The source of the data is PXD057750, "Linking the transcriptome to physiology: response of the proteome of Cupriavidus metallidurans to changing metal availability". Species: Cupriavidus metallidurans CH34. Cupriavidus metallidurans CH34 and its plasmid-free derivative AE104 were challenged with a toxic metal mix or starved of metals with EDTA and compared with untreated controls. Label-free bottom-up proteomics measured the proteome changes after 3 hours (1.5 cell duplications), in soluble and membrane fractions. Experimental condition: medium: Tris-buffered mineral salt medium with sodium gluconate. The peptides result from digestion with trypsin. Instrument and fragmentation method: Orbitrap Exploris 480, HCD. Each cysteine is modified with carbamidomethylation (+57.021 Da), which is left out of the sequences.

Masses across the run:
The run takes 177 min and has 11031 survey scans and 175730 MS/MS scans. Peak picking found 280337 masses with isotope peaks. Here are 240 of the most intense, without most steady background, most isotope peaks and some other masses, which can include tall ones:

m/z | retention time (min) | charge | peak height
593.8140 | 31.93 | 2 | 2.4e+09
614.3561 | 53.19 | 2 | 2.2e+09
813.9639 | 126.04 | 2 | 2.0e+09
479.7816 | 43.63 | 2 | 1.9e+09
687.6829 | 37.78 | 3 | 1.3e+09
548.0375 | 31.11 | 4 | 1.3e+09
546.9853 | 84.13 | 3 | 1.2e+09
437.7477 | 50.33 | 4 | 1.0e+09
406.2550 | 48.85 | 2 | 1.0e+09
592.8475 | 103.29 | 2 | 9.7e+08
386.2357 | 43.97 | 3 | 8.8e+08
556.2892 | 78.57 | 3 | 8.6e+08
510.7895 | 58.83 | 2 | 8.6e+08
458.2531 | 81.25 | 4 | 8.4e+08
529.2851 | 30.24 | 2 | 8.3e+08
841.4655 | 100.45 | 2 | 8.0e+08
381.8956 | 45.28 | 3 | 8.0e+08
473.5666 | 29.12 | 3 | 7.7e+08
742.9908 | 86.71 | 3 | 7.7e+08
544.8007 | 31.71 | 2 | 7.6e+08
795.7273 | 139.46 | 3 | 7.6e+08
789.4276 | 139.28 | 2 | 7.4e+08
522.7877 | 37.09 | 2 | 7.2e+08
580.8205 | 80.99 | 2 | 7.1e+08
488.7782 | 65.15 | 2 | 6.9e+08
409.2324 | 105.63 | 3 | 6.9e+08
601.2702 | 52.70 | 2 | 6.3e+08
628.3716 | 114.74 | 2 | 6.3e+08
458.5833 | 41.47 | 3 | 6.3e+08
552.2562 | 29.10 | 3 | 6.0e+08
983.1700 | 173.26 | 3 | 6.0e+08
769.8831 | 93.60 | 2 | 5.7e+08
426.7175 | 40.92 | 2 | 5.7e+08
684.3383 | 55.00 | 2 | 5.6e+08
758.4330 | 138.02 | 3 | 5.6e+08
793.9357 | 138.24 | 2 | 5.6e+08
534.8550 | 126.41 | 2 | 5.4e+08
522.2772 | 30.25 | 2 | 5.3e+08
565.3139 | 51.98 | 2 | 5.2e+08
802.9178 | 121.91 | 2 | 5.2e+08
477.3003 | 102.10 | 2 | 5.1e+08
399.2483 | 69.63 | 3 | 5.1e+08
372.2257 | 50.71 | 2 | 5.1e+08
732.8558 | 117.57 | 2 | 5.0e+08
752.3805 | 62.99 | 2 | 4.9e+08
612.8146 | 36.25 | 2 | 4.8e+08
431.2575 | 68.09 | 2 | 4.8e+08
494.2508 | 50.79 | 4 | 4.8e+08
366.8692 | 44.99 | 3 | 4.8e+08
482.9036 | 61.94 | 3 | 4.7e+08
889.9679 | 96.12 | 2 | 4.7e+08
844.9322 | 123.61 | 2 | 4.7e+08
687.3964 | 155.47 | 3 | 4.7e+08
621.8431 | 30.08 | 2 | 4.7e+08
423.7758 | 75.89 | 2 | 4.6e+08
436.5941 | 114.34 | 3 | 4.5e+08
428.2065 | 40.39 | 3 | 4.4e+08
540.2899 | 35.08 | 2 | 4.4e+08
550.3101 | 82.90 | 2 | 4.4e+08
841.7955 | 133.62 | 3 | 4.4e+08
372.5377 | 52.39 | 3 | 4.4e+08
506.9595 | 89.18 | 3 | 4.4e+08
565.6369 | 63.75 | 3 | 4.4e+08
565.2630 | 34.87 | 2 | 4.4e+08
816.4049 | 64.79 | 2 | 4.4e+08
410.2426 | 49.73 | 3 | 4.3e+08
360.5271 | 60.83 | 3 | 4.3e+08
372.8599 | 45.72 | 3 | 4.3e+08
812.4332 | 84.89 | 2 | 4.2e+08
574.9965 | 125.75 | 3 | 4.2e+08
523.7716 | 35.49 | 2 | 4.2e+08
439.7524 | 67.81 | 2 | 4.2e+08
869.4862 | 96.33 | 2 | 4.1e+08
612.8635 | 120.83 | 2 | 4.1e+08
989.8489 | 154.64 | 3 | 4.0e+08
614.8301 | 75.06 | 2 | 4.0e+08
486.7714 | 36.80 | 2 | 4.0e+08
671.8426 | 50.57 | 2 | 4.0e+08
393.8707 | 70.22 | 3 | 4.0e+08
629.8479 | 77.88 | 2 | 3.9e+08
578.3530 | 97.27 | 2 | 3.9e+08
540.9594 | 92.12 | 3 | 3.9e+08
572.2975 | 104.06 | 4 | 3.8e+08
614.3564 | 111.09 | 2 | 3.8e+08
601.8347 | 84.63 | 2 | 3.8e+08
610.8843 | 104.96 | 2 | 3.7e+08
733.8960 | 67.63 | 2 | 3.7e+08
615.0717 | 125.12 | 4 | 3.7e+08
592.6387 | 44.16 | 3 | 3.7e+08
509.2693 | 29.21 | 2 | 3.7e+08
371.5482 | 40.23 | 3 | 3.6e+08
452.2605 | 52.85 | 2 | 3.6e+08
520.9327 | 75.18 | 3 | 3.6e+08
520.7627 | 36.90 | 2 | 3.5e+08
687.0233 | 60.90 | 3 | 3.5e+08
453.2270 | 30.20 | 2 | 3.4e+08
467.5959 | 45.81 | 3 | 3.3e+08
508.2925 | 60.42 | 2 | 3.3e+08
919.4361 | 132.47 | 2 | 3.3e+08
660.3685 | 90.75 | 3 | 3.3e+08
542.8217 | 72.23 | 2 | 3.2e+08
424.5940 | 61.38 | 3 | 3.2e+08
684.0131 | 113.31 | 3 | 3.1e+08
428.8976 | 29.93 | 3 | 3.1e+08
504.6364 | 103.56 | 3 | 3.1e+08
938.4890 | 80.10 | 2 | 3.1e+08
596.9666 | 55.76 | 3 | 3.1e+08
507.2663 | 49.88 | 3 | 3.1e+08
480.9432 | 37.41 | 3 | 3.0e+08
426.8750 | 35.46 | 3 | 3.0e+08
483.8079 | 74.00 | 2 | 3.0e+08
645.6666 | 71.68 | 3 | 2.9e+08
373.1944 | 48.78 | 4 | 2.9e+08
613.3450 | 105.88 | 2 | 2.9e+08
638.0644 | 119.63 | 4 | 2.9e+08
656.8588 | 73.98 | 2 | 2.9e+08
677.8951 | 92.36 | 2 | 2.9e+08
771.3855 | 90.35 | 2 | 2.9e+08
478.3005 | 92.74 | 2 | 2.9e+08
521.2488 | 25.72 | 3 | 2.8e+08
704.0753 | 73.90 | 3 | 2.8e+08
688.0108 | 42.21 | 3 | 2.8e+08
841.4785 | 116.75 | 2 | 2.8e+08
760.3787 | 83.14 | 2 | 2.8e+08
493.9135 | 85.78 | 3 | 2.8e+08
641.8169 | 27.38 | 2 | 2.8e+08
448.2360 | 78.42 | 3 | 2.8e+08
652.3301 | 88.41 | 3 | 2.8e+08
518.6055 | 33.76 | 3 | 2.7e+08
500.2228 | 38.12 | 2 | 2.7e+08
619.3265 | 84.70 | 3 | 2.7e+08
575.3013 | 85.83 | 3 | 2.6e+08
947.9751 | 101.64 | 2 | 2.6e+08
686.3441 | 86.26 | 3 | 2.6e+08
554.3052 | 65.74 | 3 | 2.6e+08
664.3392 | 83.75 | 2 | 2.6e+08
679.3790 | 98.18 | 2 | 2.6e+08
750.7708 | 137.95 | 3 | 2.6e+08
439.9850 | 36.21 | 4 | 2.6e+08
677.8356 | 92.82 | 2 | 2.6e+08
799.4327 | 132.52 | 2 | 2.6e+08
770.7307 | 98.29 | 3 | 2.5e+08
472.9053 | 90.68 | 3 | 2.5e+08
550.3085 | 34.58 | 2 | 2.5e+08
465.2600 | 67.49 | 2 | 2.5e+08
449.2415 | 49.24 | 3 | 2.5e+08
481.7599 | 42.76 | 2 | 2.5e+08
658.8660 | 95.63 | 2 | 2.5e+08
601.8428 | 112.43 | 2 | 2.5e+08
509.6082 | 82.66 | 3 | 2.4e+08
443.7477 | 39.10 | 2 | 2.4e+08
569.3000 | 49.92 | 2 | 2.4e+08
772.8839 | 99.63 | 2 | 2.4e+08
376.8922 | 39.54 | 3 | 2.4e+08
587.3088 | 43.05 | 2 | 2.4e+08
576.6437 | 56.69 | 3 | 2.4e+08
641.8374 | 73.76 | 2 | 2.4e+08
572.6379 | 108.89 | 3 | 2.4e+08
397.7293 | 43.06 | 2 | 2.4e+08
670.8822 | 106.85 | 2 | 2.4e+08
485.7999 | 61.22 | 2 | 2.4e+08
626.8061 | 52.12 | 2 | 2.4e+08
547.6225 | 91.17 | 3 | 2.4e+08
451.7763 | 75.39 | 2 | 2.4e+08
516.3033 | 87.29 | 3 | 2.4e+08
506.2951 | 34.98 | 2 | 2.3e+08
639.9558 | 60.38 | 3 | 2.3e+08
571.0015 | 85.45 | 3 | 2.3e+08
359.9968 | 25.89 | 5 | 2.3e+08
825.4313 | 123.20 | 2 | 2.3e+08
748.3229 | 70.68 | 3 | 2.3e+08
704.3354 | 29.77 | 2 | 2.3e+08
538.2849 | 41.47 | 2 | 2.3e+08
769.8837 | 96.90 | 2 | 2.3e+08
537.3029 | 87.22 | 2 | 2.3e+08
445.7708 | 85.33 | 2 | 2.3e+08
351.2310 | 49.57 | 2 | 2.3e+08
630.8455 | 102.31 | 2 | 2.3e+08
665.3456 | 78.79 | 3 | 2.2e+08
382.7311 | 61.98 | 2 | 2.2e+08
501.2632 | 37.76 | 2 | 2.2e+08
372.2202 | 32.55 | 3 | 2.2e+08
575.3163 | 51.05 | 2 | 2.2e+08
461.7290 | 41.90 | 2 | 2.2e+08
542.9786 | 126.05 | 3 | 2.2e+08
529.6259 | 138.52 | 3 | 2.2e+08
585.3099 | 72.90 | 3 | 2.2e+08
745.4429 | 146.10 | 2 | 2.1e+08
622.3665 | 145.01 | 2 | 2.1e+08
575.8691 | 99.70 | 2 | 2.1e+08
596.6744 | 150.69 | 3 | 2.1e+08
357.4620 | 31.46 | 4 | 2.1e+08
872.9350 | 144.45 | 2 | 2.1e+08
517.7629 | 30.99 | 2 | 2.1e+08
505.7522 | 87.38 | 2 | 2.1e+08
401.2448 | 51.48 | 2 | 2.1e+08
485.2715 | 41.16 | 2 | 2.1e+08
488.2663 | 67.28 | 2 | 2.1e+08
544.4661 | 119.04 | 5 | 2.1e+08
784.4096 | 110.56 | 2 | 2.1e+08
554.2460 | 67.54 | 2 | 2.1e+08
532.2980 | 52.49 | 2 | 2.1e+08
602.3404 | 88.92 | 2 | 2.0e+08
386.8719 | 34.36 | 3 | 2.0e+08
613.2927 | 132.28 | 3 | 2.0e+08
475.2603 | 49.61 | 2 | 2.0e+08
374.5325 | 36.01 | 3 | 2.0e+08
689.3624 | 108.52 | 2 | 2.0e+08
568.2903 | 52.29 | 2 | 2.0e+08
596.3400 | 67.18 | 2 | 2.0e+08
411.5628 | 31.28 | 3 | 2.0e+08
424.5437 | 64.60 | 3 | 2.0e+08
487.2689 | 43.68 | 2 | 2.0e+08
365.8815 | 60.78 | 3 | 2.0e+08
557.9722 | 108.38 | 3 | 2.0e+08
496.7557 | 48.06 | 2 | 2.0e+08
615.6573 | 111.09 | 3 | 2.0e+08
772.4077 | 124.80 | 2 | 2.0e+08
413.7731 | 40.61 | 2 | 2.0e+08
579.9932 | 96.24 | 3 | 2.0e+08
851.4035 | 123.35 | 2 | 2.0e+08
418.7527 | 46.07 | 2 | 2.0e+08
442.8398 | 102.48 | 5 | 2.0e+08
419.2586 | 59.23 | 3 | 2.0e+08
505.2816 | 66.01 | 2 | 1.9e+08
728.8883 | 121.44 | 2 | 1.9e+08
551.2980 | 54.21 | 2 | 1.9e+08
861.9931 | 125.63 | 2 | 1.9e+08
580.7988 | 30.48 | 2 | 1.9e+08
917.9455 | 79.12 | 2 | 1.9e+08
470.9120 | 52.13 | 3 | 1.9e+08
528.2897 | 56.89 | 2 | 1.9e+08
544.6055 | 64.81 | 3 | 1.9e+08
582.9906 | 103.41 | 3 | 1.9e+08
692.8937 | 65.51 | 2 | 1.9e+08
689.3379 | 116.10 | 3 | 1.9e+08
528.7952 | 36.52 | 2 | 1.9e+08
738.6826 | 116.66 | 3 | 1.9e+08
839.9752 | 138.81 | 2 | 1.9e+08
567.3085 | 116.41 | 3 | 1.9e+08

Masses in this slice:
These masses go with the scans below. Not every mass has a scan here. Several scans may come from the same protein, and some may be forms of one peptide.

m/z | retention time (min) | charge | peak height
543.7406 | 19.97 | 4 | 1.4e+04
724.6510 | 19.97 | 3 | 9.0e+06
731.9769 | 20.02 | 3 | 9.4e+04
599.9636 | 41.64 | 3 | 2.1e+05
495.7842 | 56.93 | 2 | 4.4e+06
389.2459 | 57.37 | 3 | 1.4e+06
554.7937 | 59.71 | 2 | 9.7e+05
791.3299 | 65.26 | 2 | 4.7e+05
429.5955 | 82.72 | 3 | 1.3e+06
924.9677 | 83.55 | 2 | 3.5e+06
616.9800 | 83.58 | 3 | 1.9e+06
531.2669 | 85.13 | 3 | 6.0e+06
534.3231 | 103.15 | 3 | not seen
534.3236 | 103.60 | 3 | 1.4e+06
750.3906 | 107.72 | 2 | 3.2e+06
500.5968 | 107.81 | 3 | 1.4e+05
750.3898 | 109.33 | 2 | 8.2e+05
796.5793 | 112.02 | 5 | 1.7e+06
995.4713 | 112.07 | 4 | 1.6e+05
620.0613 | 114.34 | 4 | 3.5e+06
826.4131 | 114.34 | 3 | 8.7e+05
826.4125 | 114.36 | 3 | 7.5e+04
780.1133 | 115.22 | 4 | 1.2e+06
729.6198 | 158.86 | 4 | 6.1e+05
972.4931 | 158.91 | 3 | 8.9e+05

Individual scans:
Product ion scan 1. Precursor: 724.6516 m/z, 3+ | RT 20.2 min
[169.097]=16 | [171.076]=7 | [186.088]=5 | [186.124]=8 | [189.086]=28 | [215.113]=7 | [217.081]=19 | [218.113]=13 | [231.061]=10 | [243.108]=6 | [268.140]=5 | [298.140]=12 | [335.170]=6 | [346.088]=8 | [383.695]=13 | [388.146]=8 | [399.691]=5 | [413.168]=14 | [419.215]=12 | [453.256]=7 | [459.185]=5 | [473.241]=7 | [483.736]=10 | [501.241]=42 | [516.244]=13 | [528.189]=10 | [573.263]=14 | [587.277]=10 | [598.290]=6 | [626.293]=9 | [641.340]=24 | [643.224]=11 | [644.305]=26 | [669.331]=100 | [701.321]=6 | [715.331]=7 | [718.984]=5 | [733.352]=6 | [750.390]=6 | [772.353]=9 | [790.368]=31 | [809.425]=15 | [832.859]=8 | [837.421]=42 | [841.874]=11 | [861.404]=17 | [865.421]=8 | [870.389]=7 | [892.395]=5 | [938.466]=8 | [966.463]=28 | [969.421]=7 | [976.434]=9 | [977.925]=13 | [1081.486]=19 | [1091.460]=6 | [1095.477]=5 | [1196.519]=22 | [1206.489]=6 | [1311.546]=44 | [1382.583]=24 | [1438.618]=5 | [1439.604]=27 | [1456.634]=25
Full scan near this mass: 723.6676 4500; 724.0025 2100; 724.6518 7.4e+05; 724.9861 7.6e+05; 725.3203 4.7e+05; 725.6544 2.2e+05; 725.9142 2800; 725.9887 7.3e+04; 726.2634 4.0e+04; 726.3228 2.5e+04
Fragment ions:
* 218.113 = y3
* 733.352 = y9
* 790.368 = y10
* 861.404 = y11
* 976.434 = y12
* 1091.460 = y13
* 1206.489 = y14
* 217.081 = b2
* 501.241 = b4
* 598.290 = b5
* 669.331 = b6
* 335.170 = b6^2+
* 383.695 = b7^2+
* 837.421 = b8
* 419.215 = b8^2+
* 966.463 = b9
* 483.736 = b9^2+
* 1081.486 = b10
* 1196.519 = b11
* 1311.546 = b12
* 1382.583 = b13
* 1439.604 = b14
* 841.874 = b16^2+
* 892.395 = b17^2+
* 977.925 = b20^2+
* 715.331 = y9-18
* 772.353 = y10-18
* 832.859 = b16-18^2+
* 189.086 = a2
* 641.340 = a6
* 809.425 = a8
* 938.466 = a9
* 718.984 = prec-17^3+
* 169.097 = int PA
* 186.088 = int GGA
* 186.124 = int GK
* 231.061 = int DD
* 243.108 = int GGGA
* 298.140 = int PAE
* 346.088 = int DDD
* 413.168 = int PAED
* 453.256 = int QRPA
* 643.224 = int PAEDDD
ID: SEQRPAPAEDDDAGKDTGGGAGA [0.99]
Protein: Glyoxalase/bleomycin resistance protein/dihydroxybiphenyl dioxygenase (Rmet_5200, Q1LCR7)

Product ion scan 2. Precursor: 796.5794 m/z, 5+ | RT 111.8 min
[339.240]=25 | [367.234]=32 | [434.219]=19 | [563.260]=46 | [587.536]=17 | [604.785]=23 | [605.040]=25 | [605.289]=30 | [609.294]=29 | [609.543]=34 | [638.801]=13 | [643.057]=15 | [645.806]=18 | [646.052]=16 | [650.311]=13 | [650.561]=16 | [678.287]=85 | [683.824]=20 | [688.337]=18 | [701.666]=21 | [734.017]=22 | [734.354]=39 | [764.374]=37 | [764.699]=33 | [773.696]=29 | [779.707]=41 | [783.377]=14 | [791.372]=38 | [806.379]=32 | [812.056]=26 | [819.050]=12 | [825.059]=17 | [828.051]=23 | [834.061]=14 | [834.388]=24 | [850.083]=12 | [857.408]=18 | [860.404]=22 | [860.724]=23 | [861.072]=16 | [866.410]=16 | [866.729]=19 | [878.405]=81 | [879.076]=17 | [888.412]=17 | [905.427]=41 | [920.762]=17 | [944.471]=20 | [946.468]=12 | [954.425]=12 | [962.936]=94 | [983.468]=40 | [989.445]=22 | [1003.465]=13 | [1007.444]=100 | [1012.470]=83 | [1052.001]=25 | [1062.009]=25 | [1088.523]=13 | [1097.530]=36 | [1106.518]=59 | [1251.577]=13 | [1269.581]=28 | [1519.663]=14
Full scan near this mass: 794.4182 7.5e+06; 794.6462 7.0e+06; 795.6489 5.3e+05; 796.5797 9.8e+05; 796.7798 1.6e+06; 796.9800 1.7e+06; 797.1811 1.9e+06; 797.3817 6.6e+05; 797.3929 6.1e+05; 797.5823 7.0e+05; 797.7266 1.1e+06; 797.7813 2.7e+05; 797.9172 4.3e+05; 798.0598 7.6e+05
Fragment ions:
* 434.219 = y3
* 563.260 = y4
* 678.287 = y5
* 791.372 = y6
* 878.405 = y7
* 1007.444 = y8
* 1106.518 = y9
* 1269.581 = y10
* 1519.663 = y12
* 860.404 = y7-18
* 989.445 = y8-18
* 1251.577 = y10-18
* 688.337 = b7-18
ID: LPPDAPDRDTPPSYTRPGLEHFSYYVESLDEMQR [0.90]
Protein: Glyoxalase/bleomycin resistance protein/dihydroxybiphenyl dioxygenase (Rmet_5200, Q1LCR7)

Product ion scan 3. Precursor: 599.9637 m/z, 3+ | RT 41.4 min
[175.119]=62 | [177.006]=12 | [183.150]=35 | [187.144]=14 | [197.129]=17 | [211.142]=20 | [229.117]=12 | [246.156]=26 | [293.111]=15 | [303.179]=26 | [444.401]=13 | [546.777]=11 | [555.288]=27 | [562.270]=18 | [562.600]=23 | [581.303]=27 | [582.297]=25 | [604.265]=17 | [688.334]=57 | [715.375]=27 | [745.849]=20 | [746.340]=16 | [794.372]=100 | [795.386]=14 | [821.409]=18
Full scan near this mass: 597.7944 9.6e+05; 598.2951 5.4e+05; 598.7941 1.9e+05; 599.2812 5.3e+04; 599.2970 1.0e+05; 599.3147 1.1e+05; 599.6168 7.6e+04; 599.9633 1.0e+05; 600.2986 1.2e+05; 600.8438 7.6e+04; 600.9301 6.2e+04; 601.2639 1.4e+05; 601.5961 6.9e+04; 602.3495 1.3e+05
Fragment ions:
* 175.119 = y1
* 821.409 = y7
* 546.777 = y9^2+
* 688.334 = y12^2+
* 745.849 = y13^2+
* 794.372 = y14^2+
* 562.270 = y15^3+
* 211.142 = b2
* 183.150 = a2
* 562.600 = y15^3+ iso1
ID: LPPDAPDRDTPPSYTR [0.90]
Protein: Glyoxalase/bleomycin resistance protein/dihydroxybiphenyl dioxygenase (Rmet_5200, Q1LCR7)

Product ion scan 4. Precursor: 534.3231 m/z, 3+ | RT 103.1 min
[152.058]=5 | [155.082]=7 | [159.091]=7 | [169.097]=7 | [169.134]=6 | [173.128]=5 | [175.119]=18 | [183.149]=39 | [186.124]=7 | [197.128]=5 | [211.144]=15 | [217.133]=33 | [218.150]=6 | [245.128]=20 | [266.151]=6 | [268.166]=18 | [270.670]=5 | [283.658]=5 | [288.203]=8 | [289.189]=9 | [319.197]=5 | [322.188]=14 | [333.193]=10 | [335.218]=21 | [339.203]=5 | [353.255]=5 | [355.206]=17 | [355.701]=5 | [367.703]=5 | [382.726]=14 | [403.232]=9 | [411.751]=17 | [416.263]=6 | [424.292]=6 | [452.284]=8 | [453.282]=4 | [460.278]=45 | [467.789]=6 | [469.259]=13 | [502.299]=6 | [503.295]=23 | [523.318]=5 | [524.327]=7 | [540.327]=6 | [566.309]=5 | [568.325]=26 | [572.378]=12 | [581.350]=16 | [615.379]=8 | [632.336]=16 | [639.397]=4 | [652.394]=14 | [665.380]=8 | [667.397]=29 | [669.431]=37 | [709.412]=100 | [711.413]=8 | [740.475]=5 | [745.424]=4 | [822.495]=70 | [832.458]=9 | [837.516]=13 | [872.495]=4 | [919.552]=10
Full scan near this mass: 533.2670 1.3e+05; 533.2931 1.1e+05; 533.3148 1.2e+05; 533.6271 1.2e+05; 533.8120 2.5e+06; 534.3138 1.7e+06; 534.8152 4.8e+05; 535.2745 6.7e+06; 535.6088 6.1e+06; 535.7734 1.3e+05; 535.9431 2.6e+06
Fragment ions:
* 218.150 = y2
* 289.189 = y3
* 572.378 = y6
* 669.431 = y7
* 335.218 = y7^2+
* 740.475 = y8
* 837.516 = y9
* 467.789 = y10^2+
* 322.188 = b3
* 469.259 = b4
* 568.325 = b5
* 667.397 = b6
* 382.726 = b7^2+
* 652.394 = y7-17
* 540.327 = a5
* 639.397 = a6
* 266.151 = int PPA
* 268.166 = int PGL
* 339.203 = int APGL
* 452.284 = int PGLLA
ID: LAHFVVPPAPGLLAAK [0.99]
Protein: Glyoxalase/bleomycin resistance protein/dihydroxybiphenyl dioxygenase (Rmet_5200, Q1LCR7)
Further peaks fit a co-eluting peptide: GWSQEALSLESGLAR, 3+, precursor 535.27. Ions: y1 175.119, y4 416.263, y5 503.295, y6 632.336, y7 745.424, y8 832.458

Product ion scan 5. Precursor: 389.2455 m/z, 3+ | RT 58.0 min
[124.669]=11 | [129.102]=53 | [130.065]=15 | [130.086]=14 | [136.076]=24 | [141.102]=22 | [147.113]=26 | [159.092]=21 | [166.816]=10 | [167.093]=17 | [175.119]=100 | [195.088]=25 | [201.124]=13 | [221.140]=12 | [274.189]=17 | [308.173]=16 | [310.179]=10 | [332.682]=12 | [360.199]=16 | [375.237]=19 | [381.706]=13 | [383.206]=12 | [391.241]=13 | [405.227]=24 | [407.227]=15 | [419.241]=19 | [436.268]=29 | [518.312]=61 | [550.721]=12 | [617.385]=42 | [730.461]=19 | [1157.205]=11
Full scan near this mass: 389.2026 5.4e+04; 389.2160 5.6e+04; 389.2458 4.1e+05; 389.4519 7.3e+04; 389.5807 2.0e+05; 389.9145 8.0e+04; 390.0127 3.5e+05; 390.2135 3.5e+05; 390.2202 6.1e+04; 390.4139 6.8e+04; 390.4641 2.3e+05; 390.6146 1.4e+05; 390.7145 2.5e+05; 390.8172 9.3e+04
Fragment ions:
* 175.119 = y1
* 274.189 = y2
* 405.227 = y3
* 518.312 = y4
* 617.385 = y5
* 730.461 = y6
* 436.268 = b4
* 141.102 = b3-18^2+
* 419.241 = b4-17
* 167.093 = int GH-28
* 195.088 = int GH
* 308.173 = int LGH
ID: KLGHLVLMVR [0.99]
Protein: Glyoxalase/bleomycin resistance protein/dihydroxybiphenyl dioxygenase (Rmet_5200, Q1LCR7)

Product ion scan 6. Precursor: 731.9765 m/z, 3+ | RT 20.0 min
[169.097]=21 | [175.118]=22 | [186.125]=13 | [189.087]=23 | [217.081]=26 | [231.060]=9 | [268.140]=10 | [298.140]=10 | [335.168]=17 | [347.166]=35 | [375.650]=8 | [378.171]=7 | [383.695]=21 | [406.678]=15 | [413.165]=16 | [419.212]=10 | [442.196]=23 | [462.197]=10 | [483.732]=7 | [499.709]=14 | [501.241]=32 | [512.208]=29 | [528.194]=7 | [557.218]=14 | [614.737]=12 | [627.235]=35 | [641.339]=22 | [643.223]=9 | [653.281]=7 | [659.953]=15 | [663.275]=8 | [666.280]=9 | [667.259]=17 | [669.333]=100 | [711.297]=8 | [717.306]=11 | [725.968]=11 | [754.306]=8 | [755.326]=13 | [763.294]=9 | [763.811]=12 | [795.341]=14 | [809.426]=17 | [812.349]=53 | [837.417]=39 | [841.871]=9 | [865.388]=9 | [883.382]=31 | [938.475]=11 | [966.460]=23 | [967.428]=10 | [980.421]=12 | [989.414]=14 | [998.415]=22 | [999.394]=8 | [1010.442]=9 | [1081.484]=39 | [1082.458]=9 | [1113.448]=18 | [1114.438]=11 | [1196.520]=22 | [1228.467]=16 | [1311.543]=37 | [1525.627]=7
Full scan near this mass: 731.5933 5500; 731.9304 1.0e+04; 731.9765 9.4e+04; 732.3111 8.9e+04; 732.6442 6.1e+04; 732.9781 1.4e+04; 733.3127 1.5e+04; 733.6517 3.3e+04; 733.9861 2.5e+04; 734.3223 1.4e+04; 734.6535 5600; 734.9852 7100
Fragment ions: no ion series assigned
ID: no confident match

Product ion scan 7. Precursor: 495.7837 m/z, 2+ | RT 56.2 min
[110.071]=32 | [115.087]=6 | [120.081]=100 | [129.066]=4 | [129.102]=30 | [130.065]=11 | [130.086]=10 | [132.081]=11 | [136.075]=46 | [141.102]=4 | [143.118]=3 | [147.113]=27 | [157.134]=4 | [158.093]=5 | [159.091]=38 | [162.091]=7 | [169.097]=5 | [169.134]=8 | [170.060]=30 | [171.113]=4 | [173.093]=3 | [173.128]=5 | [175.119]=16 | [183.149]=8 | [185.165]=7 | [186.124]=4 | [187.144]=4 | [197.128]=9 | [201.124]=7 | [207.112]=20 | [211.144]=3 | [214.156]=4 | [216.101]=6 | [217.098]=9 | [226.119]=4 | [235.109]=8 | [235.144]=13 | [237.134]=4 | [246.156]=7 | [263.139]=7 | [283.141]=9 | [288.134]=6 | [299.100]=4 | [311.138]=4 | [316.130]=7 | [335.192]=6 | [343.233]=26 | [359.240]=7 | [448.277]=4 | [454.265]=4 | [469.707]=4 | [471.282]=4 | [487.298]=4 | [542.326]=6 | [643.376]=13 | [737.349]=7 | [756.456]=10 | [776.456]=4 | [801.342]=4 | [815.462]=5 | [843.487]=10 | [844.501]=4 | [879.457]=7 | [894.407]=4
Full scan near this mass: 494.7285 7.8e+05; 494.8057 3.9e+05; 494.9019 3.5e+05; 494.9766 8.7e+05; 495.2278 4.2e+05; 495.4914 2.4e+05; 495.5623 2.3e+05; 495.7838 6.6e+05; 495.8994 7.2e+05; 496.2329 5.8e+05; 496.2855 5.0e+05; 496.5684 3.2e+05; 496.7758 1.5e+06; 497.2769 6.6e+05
Fragment ions:
* 147.113 = y1
* 343.233 = y3
* 542.326 = y5
* 643.376 = y6
* 756.456 = y7
* 843.487 = y8
* 235.109 = b2
* 129.102 = y1-18
* 130.086 = y1-17
* 454.265 = y4-17
* 217.098 = b2-18
* 207.112 = a2
* 120.081 = imm. F
ID: FSLTAQPVK [0.99]
Protein: 1-deoxy-D-xylulose-5-phosphate synthase (dxs, Q1LK34)

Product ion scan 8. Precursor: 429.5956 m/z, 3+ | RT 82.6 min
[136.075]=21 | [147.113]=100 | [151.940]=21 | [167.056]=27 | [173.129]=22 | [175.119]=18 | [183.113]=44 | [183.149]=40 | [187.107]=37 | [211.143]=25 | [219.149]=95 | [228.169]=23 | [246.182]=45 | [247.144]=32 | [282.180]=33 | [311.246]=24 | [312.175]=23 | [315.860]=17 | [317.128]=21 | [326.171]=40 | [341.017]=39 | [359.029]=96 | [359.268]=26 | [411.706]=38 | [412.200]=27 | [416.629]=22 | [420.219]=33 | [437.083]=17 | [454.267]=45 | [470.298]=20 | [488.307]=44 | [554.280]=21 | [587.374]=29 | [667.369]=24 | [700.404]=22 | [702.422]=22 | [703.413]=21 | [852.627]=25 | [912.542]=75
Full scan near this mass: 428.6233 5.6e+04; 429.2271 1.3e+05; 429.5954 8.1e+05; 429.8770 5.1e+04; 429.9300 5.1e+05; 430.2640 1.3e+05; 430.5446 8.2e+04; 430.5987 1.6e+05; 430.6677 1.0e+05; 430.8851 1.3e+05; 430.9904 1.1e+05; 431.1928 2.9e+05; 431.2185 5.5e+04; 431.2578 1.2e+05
Fragment ions:
* 147.113 = y1
* 246.182 = y2
* 359.268 = y3
* 488.307 = y4
* 587.374 = y5
* 912.542 = y8
* 247.144 = b2
* 700.404 = b6
* 228.169 = y2-18
* 470.298 = y4-18
* 219.149 = a2
* 326.171 = int PLD
* 454.267 = int KPLD
* 554.280 = int PLDVE
* 667.369 = int PLDVEL
ID: FVKPLDVELVK [0.99]
Protein: 1-deoxy-D-xylulose-5-phosphate synthase (dxs, Q1LK34)

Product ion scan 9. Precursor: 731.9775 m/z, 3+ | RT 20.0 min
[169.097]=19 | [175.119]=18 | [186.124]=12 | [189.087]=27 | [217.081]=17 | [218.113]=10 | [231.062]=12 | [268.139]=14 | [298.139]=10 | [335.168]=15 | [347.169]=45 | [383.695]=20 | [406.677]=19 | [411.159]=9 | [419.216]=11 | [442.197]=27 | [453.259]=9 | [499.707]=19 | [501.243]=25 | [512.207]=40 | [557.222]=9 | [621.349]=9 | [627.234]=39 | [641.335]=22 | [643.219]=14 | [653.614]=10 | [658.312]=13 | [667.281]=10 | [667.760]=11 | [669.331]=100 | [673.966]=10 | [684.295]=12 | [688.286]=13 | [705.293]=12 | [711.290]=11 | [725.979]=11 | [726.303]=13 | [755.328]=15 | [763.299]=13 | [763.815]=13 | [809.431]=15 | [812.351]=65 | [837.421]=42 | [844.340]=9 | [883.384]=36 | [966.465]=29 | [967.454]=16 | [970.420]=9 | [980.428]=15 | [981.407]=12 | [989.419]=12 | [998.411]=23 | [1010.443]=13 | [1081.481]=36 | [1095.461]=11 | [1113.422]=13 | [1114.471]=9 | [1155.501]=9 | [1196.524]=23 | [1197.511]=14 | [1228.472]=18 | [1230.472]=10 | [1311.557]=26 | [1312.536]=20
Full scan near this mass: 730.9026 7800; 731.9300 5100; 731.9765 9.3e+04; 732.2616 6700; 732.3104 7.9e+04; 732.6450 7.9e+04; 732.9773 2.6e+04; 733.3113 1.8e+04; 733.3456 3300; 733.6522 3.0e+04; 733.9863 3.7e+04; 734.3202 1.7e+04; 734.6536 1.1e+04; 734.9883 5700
Fragment ions: no ion series assigned
ID: not identified

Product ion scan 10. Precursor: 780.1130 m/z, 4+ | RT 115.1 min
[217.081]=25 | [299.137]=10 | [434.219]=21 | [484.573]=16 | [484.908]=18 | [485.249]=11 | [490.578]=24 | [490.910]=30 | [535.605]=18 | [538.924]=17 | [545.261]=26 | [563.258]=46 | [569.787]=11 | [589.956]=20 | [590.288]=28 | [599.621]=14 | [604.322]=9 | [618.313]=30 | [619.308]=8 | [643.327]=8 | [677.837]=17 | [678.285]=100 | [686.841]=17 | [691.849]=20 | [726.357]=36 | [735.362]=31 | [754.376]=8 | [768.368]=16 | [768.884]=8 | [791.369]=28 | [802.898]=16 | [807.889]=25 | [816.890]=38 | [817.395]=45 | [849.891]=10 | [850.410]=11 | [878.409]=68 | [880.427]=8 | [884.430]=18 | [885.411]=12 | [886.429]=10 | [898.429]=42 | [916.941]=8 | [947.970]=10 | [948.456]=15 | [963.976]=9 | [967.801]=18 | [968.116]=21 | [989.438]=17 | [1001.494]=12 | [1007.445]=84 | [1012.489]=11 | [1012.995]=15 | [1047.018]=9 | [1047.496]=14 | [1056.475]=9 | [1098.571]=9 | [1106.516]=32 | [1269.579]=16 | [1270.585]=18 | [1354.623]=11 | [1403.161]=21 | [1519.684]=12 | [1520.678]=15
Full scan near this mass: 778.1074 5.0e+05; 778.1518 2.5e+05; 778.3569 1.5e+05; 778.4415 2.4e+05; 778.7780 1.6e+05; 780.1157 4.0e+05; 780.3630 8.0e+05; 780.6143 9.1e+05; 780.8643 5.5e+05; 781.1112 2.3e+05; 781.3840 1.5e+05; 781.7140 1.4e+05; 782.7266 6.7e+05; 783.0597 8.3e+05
Against scan 2, this peptide measures about 861.44 Da lighter. The peaks in common include scan 2's y4, y5, y6, y7, y8, y9, y10 and y12.
Fragment ions:
* 434.219 = y3
* 563.258 = y4
* 678.285 = y5
* 791.369 = y6
* 878.409 = y7
* 1007.445 = y8
* 1106.516 = y9
* 1269.579 = y10
* 1519.684 = y12
* 967.801 = y24^3+
* 217.081 = b2
* 726.357 = b13^2+
* 484.573 = b13^3+
* 545.261 = y4-18
* 989.438 = y8-18
* 1047.496 = b18-17^2+
* 484.908 = b13^3+ iso1
* 1270.585 = y10 iso1
* 1520.678 = y12 iso1
ID: DTPPSYTRPGLEHFSYYVESLDEMQR [0.90]
Protein: Glyoxalase/bleomycin resistance protein/dihydroxybiphenyl dioxygenase (Rmet_5200, Q1LCR7)

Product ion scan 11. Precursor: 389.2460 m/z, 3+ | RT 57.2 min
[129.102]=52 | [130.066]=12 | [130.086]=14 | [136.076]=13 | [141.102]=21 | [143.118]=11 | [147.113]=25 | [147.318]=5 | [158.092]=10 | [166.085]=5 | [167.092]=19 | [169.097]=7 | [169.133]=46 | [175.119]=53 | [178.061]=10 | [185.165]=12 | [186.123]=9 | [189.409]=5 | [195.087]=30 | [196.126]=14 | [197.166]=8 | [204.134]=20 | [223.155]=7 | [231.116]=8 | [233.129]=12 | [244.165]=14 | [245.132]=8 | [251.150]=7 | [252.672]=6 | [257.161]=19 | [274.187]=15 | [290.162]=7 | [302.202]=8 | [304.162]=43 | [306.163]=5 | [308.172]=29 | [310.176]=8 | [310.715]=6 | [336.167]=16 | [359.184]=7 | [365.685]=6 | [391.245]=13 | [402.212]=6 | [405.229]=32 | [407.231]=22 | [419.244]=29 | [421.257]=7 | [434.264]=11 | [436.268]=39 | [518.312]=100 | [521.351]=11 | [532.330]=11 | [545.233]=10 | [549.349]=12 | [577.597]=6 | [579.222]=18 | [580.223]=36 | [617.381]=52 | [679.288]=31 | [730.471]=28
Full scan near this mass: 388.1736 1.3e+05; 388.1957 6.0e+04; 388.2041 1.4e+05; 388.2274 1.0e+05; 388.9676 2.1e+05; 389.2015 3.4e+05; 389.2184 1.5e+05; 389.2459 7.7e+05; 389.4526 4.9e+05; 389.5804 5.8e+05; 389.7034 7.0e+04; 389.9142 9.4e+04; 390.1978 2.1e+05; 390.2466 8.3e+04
Same precursor as scan 5. Shared peaks include that scan's b4, y1, y2, y3, y4, y5 and y6.
Fragment ions:
* 175.119 = y1
* 274.187 = y2
* 405.229 = y3
* 518.312 = y4
* 617.381 = y5
* 730.471 = y6
* 434.264 = y7^2+
* 436.268 = b4
* 549.349 = b5
* 158.092 = y1-17
* 257.161 = y2-17
* 141.102 = b3-18^2+
* 419.244 = b4-17
* 532.330 = b5-17
* 308.172 = int LGH
* 421.257 = int LGHL
ID: KLGHLVLMVR [0.99]
Protein: Glyoxalase/bleomycin resistance protein/dihydroxybiphenyl dioxygenase (Rmet_5200, Q1LCR7)

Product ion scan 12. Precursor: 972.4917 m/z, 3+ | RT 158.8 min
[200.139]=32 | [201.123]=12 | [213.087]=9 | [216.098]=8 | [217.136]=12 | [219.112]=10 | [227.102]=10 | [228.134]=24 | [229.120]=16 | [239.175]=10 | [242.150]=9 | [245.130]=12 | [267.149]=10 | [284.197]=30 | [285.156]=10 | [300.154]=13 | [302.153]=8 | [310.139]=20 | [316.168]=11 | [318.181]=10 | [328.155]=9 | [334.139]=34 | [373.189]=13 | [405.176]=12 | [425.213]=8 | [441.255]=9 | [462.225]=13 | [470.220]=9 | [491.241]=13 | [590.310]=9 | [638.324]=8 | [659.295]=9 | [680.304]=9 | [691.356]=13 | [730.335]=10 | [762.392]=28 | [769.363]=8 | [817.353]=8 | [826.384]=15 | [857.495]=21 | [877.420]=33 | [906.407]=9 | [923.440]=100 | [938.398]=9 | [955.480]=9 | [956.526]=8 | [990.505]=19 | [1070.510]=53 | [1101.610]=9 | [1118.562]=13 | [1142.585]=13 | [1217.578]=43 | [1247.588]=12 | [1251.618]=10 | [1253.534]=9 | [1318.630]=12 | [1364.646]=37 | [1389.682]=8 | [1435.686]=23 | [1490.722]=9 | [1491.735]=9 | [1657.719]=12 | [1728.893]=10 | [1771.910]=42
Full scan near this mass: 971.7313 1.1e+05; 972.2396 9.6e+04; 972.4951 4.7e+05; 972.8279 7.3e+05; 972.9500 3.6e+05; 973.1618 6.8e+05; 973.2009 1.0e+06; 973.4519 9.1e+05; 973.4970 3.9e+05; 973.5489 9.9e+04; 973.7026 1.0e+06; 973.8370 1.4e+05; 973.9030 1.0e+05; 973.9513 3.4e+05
Fragment ions:
* 491.241 = y4
* 590.310 = y5
* 691.356 = y6
* 762.392 = y7
* 877.420 = y8
* 990.505 = y9
* 1118.562 = y10
* 1318.630 = y12
* 1389.682 = y13
* 1490.722 = y14
* 1771.910 = y17
* 284.197 = b3
* 373.189 = y7-17^2+
* 285.156 = int VAN
* 300.154 = int LDA
* 316.168 = int AIM
* 1491.735 = y14 iso1
ID: VAIMAFGSMVHPALTAAEQLDATVANMR [0.90]
Protein: 1-deoxy-D-xylulose-5-phosphate synthase (dxs, Q1LK34)
Further peaks fit a co-eluting peptide: ADFADSIDANAVHGSDAPETAAVEVAFFFPGMNVYSR, 4+, precursor 972.95. Ions: b3 334.139, b4 405.176, y3 425.213, y5 638.324, y6 769.363, y7 826.384, y8 923.440, y9 1070.510, y10 1217.578, y11 1364.646, y12 1435.686, b17 1657.719

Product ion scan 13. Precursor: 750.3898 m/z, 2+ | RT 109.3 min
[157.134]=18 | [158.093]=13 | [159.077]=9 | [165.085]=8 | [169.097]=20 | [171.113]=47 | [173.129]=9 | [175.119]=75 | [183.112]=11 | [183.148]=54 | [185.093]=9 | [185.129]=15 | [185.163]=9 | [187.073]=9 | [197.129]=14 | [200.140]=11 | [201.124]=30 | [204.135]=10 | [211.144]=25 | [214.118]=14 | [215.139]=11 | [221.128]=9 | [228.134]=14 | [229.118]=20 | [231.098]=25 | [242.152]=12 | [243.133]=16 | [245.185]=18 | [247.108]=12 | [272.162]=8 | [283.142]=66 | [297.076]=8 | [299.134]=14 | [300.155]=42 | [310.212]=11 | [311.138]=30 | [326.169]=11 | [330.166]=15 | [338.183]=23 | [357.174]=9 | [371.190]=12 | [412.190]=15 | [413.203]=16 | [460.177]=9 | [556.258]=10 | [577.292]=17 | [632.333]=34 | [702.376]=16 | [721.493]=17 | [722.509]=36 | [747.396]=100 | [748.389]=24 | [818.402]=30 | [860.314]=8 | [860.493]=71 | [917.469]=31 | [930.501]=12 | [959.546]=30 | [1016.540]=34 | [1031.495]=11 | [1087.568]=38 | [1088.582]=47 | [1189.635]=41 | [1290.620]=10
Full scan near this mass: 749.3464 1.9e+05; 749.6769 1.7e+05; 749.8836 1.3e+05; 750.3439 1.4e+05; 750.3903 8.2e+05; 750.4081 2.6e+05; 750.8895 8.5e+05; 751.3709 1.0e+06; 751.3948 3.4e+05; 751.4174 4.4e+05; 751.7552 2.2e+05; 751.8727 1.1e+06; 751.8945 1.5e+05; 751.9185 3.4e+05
Fragment ions:
* 175.119 = y1
* 577.292 = y5
* 747.396 = y7
* 959.546 = y9
* 1088.582 = y10
* 1189.635 = y11
* 311.138 = b2
* 412.190 = b3
* 158.093 = y1-17
* 283.142 = a2
* 330.166 = int TEV
ID: FYTEVLGLTVSDR [0.99]
Protein: Glyoxalase/bleomycin resistance protein/dihydroxybiphenyl dioxygenase (Rmet_5200, Q1LCR7)

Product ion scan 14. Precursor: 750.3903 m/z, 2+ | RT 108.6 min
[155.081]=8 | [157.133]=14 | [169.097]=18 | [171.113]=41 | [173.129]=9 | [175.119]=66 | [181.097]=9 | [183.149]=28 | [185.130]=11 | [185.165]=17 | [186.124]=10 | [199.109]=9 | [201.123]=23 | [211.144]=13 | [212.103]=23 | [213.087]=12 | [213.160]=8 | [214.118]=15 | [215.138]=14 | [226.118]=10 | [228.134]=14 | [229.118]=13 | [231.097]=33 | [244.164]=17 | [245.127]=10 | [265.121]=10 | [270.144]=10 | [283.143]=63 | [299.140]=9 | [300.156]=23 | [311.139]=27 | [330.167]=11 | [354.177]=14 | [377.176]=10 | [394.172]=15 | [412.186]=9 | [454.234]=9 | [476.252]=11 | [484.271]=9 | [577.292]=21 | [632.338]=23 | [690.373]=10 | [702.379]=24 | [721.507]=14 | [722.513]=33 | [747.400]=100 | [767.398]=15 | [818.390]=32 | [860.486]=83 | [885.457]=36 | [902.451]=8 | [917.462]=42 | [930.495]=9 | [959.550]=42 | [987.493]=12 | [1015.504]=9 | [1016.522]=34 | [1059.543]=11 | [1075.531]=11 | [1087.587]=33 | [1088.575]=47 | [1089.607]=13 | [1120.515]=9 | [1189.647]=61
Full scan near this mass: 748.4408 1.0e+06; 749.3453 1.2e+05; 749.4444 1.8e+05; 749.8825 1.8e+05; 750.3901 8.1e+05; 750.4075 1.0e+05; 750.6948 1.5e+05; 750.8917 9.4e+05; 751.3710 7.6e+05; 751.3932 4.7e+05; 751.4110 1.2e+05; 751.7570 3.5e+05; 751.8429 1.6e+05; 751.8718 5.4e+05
Same precursor as scan 13. The peaks in common include that scan's b2, b3, y1, y5, y7, y9, y10 and y11.
Fragment ions:
* 175.119 = y1
* 377.176 = y3
* 476.252 = y4
* 577.292 = y5
* 690.373 = y6
* 747.400 = y7
* 860.486 = y8
* 959.550 = y9
* 1088.575 = y10
* 1189.647 = y11
* 311.139 = b2
* 412.186 = b3
* 394.172 = b3-18
* 283.143 = a2
* 171.113 = int LG
* 173.129 = int TV-28
* 185.165 = int VL-28
* 201.123 = int TV
* 213.087 = int TE-18
* 213.160 = int VL
* 215.138 = int LT
* 229.118 = int EV
* 231.097 = int TE
* 330.167 = int TEV
ID: FYTEVLGLTVSDR [0.99]
Protein: Glyoxalase/bleomycin resistance protein/dihydroxybiphenyl dioxygenase (Rmet_5200, Q1LCR7)

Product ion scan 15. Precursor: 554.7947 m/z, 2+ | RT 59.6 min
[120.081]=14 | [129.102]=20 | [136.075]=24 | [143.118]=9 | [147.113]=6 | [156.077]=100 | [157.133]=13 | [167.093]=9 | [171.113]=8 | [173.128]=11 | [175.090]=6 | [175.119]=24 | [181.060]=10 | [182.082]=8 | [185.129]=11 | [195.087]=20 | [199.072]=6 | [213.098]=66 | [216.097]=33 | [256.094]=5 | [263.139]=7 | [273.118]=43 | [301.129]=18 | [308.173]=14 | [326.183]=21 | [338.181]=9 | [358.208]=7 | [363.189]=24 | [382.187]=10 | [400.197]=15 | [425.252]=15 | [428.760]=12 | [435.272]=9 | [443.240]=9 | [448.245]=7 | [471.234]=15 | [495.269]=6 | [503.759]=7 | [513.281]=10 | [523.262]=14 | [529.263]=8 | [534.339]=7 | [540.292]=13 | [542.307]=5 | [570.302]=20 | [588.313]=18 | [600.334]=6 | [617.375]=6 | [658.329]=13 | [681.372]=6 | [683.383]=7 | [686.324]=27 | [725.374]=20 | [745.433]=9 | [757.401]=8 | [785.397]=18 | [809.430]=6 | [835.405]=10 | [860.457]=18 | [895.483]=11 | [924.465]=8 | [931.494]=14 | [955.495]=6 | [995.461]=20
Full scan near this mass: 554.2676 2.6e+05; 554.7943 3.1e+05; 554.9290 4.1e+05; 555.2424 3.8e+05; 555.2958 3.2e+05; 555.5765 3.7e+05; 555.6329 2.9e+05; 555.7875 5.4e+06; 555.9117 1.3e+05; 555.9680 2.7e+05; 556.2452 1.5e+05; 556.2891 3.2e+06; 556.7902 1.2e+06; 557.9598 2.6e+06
Fragment ions:
* 175.119 = y1
* 435.272 = y3
* 534.339 = y4
* 681.372 = y5
* 809.430 = y6
* 924.465 = y7
* 185.129 = b2
* 617.375 = y5-64
* 745.433 = y6-64
* 860.457 = y7-64
* 931.494 = y8-64
* 157.133 = a2
* 120.081 = imm. F
ID: IADQM[Oxidation]VFLR [0.90]
Protein: Glyoxalase/bleomycin resistance protein/dihydroxybiphenyl dioxygenase (Rmet_5200, Q1LCR7)

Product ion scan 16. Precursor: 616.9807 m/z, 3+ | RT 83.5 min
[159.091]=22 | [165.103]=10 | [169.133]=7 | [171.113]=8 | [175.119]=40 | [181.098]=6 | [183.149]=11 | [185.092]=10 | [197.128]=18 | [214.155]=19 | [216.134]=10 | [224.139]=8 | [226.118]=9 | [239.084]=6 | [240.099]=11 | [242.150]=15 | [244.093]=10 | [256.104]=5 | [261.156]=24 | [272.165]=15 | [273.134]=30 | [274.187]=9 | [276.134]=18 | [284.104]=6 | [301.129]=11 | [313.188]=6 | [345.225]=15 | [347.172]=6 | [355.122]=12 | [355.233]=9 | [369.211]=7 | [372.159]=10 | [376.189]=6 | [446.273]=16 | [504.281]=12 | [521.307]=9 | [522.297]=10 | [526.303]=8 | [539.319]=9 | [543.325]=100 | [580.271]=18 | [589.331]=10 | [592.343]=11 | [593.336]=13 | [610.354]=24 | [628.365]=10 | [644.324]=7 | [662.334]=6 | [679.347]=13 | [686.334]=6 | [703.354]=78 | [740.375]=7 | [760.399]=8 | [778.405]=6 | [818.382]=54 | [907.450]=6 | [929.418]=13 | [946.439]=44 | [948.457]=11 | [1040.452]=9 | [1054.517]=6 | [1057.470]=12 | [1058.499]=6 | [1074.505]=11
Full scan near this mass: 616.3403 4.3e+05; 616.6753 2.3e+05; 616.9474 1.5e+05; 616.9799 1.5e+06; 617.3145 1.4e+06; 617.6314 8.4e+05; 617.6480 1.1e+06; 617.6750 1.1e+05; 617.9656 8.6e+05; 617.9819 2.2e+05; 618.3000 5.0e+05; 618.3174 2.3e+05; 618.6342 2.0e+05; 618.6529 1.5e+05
Fragment ions:
* 175.119 = y1
* 274.187 = y2
* 345.225 = y3
* 446.273 = y4
* 543.325 = y5
* 272.165 = y5^2+
* 703.354 = y6
* 818.382 = y7
* 946.439 = y8
* 1074.505 = y9
* 242.150 = b2
* 355.233 = b3
* 628.365 = b6
* 526.303 = y5-17
* 686.334 = y6-17
* 929.418 = y8-17
* 1057.470 = y9-17
* 224.139 = b2-18
* 539.319 = b5-18
* 610.354 = b6-18
* 214.155 = a2
* 171.113 = int AV
* 244.093 = int QD
* 276.134 = int FQ
* 347.172 = int AFQ
* 369.211 = int PTAV
ID: QLLTTAFQQDCPTAVR [0.99]
Protein: 1-deoxy-D-xylulose-5-phosphate synthase (dxs, Q1LK34)

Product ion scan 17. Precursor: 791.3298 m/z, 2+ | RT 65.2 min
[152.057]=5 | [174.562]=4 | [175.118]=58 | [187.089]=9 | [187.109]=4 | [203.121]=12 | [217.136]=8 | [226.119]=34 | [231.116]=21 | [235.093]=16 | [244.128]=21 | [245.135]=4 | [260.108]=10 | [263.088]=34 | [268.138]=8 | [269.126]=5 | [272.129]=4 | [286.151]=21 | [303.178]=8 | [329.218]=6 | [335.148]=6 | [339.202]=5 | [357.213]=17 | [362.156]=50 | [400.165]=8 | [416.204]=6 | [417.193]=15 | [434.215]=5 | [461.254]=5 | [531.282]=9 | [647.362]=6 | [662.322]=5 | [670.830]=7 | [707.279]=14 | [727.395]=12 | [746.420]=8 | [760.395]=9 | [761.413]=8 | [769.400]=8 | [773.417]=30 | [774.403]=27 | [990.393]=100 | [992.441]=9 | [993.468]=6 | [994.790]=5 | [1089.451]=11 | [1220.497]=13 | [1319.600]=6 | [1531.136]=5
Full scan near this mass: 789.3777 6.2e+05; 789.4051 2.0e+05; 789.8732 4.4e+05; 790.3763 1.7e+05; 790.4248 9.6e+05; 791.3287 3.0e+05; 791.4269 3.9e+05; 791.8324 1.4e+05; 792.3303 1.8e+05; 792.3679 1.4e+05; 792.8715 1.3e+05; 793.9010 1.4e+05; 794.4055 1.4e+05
Fragment ions:
* 175.118 = y1
* 335.148 = y2
* 707.279 = y5
* 990.393 = y8
* 1089.451 = y9
* 1220.497 = y10
* 263.088 = b2
* 362.156 = b3
* 235.093 = a2
* 203.121 = int MV-28
* 231.116 = int MV
ID: MMVMVPADENECR [0.99]
Protein: 1-deoxy-D-xylulose-5-phosphate synthase (dxs, Q1LK34)

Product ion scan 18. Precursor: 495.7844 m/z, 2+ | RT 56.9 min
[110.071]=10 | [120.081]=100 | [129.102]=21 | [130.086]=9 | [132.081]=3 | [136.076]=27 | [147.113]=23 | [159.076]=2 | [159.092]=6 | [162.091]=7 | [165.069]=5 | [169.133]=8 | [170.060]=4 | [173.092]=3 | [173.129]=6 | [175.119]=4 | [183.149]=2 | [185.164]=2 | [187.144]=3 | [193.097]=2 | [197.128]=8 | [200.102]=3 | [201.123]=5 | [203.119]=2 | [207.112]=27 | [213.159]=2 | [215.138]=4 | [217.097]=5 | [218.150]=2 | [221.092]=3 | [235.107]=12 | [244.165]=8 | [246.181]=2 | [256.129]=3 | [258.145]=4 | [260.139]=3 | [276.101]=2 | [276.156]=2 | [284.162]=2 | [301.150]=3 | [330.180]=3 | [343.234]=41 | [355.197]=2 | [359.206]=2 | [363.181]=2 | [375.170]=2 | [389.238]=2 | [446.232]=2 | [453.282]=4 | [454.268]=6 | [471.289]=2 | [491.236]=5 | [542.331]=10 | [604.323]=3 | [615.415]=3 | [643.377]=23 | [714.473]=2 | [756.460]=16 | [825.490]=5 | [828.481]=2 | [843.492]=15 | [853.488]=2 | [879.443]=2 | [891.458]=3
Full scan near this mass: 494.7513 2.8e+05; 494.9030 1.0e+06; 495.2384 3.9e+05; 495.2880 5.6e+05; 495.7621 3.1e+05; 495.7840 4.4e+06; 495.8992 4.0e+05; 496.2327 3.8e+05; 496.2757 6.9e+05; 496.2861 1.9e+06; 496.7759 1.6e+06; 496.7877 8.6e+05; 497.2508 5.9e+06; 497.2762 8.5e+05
The same precursor as scan 7. Shared peaks include scan 7's b2, y1, y3, y5, y6, y7 and y8.
Fragment ions:
* 147.113 = y1
* 246.181 = y2
* 343.234 = y3
* 471.289 = y4
* 542.331 = y5
* 643.377 = y6
* 756.460 = y7
* 843.492 = y8
* 235.107 = b2
* 129.102 = y1-18
* 130.086 = y1-17
* 453.282 = y4-18
* 454.268 = y4-17
* 217.097 = b2-18
* 330.180 = b3-18
* 207.112 = a2
* 169.133 = int PV-28
* 173.092 = int TA
* 173.129 = int SL-28
* 187.144 = int LT-28
* 197.128 = int PV
* 200.102 = int AQ
* 201.123 = int SL
* 215.138 = int LT
* 301.150 = int TAQ
* 120.081 = imm. F
ID: FSLTAQPVK [0.99]
Protein: 1-deoxy-D-xylulose-5-phosphate synthase (dxs, Q1LK34)

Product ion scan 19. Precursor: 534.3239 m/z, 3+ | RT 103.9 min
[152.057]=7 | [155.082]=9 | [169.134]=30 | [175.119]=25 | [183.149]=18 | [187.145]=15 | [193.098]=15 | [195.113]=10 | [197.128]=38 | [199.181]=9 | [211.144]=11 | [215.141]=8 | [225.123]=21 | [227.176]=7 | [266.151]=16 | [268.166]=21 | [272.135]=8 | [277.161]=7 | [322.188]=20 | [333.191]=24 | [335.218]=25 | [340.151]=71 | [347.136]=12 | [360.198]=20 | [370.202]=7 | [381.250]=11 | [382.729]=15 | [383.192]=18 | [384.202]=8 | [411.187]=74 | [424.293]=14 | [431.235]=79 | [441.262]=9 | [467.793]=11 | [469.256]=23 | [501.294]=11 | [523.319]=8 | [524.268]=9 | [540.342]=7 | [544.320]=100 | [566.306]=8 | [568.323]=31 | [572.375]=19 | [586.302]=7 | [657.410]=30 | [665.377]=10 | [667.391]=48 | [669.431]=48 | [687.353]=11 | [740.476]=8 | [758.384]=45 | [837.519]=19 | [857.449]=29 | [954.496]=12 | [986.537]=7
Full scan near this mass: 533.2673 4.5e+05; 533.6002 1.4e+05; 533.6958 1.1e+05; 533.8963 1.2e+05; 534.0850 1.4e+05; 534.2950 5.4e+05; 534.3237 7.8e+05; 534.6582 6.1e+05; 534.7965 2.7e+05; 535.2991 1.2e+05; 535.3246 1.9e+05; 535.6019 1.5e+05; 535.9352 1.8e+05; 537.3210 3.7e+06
The same precursor as scan 4. Shared peaks include scan 4's b6, b7^2+, y6, y7, y7^2+, y8, y9 and y10^2+.
Fragment ions:
* 572.375 = y6
* 669.431 = y7
* 335.218 = y7^2+
* 740.476 = y8
* 837.519 = y9
* 467.793 = y10^2+
* 322.188 = b3
* 469.256 = b4
* 568.323 = b5
* 667.391 = b6
* 382.729 = b7^2+
* 441.262 = a4
* 266.151 = int PPA
* 268.166 = int PGL
* 381.250 = int PGLL
* 384.202 = int HFV
ID: LAHFVVPPAPGLLAAK [0.99]
Protein: Glyoxalase/bleomycin resistance protein/dihydroxybiphenyl dioxygenase (Rmet_5200, Q1LCR7)

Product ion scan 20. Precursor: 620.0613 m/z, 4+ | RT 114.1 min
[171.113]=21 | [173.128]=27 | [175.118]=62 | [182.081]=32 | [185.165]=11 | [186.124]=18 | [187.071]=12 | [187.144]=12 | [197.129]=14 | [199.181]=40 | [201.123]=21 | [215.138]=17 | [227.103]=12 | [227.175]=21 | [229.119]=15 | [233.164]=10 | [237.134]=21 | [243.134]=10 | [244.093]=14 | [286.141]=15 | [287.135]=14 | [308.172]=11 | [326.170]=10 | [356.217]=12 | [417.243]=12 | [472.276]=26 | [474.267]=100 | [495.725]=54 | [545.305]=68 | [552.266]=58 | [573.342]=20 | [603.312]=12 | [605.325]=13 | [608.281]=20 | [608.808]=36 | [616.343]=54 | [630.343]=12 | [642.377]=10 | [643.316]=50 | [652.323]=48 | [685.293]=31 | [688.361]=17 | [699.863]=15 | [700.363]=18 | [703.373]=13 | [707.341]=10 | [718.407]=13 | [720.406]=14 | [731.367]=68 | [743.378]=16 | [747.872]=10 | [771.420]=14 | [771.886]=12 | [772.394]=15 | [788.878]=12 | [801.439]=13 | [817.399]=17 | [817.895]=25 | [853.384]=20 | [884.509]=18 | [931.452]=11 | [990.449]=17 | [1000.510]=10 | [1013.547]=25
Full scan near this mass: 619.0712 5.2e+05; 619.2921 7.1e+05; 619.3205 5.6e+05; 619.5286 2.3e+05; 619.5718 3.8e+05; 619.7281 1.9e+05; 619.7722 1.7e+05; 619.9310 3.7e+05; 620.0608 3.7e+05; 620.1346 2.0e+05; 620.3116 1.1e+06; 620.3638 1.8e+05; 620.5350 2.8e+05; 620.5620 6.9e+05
Fragment ions:
* 175.118 = y1
* 417.243 = y3
* 474.267 = y4
* 545.305 = y5
* 616.343 = y6
* 731.367 = y7
* 685.293 = b6
* 853.384 = b8
* 990.449 = b9
* 495.725 = b9^2+
* 552.266 = b10^2+
* 608.808 = b11^2+
* 652.323 = b12^2+
* 788.878 = b14^2+
* 817.399 = b15^2+
* 931.452 = b17^2+
* 287.135 = y2-17
* 643.316 = b12-18^2+
* 699.863 = b13-18^2+
* 233.164 = a2
* 171.113 = int GL
* 173.128 = int LS-28
* 187.071 = int DA
* 201.123 = int LS
* 215.138 = int IE-28
* 229.119 = int ID
* 243.134 = int IE
* 286.141 = int GLD
* 700.363 = b13-18^2+ iso1
* 817.895 = b15^2+ iso1
ID: FIDHGDPAHLLSLCGLDAAGIER [0.99]
Protein: 1-deoxy-D-xylulose-5-phosphate synthase (dxs, Q1LK34)
Further peaks fit a co-eluting peptide: ILEIEGLPDLK, 2+, precursor 620.36. Ions: b2 227.175, b3 356.217, y4 472.276, y6 642.377, y7 771.420, y8 884.509, y9 1013.547

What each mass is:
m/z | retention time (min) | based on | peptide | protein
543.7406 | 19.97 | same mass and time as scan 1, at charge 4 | SEQRPAPAEDDDAGKDTGGGAGA | Glyoxalase/bleomycin resistance protein/dihydroxybiphenyl dioxygenase (Q1LCR7)
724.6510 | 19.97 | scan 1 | SEQRPAPAEDDDAGKDTGGGAGA | Glyoxalase/bleomycin resistance protein/dihydroxybiphenyl dioxygenase (Q1LCR7)
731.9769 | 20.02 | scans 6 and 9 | unassigned | -
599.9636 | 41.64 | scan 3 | LPPDAPDRDTPPSYTR | Glyoxalase/bleomycin resistance protein/dihydroxybiphenyl dioxygenase (Q1LCR7)
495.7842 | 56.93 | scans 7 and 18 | FSLTAQPVK | dxs
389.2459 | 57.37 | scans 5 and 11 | KLGHLVLMVR | Glyoxalase/bleomycin resistance protein/dihydroxybiphenyl dioxygenase (Q1LCR7)
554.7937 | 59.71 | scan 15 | IADQM[Oxidation]VFLR | Glyoxalase/bleomycin resistance protein/dihydroxybiphenyl dioxygenase (Q1LCR7)
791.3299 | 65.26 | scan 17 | MMVMVPADENECR | dxs
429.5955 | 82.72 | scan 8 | FVKPLDVELVK | dxs
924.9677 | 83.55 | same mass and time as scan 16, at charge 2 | QLLTTAFQQDCPTAVR | dxs
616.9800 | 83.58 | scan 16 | QLLTTAFQQDCPTAVR | dxs
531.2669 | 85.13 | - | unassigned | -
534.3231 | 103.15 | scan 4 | LAHFVVPPAPGLLAAK | Glyoxalase/bleomycin resistance protein/dihydroxybiphenyl dioxygenase (Q1LCR7)
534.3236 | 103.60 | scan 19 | LAHFVVPPAPGLLAAK | Glyoxalase/bleomycin resistance protein/dihydroxybiphenyl dioxygenase (Q1LCR7)
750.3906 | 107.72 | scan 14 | FYTEVLGLTVSDR | Glyoxalase/bleomycin resistance protein/dihydroxybiphenyl dioxygenase (Q1LCR7)
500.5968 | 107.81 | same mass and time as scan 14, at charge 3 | FYTEVLGLTVSDR | Glyoxalase/bleomycin resistance protein/dihydroxybiphenyl dioxygenase (Q1LCR7)
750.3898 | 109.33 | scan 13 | FYTEVLGLTVSDR | Glyoxalase/bleomycin resistance protein/dihydroxybiphenyl dioxygenase (Q1LCR7)
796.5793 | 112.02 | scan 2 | LPPDAPDRDTPPSYTRPGLEHFSYYVESLDEMQR | Glyoxalase/bleomycin resistance protein/dihydroxybiphenyl dioxygenase (Q1LCR7)
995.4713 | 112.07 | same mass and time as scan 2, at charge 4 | LPPDAPDRDTPPSYTRPGLEHFSYYVESLDEMQR | Glyoxalase/bleomycin resistance protein/dihydroxybiphenyl dioxygenase (Q1LCR7)
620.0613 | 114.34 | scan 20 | FIDHGDPAHLLSLCGLDAAGIER | dxs
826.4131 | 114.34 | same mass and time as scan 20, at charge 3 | FIDHGDPAHLLSLCGLDAAGIER | dxs
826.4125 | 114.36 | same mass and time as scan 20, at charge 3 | FIDHGDPAHLLSLCGLDAAGIER | dxs
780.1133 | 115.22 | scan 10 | DTPPSYTRPGLEHFSYYVESLDEMQR | Glyoxalase/bleomycin resistance protein/dihydroxybiphenyl dioxygenase (Q1LCR7)
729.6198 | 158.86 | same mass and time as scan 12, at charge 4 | VAIMAFGSMVHPALTAAEQLDATVANMR | dxs
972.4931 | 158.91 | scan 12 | VAIMAFGSMVHPALTAAEQLDATVANMR | dxs

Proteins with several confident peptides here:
- Scans 1, 2, 3, 4, 5, 10, 11, 13, 14, 15 and 19: 8 peptides of Glyoxalase/bleomycin resistance protein/dihydroxybiphenyl dioxygenase (Rmet_5200, Q1LCR7). These scans cover residues 8-17, 25-46, 59-92, 161-176 and 179-201 of its 201 residues.
- Scans 7, 8, 12, 16, 17, 18 and 20: 6 peptides of 1-deoxy-D-xylulose-5-phosphate synthase (dxs, Q1LK34). These scans cover residues 446-474, 511-549, 596-618 and 624-632 of its 637 residues.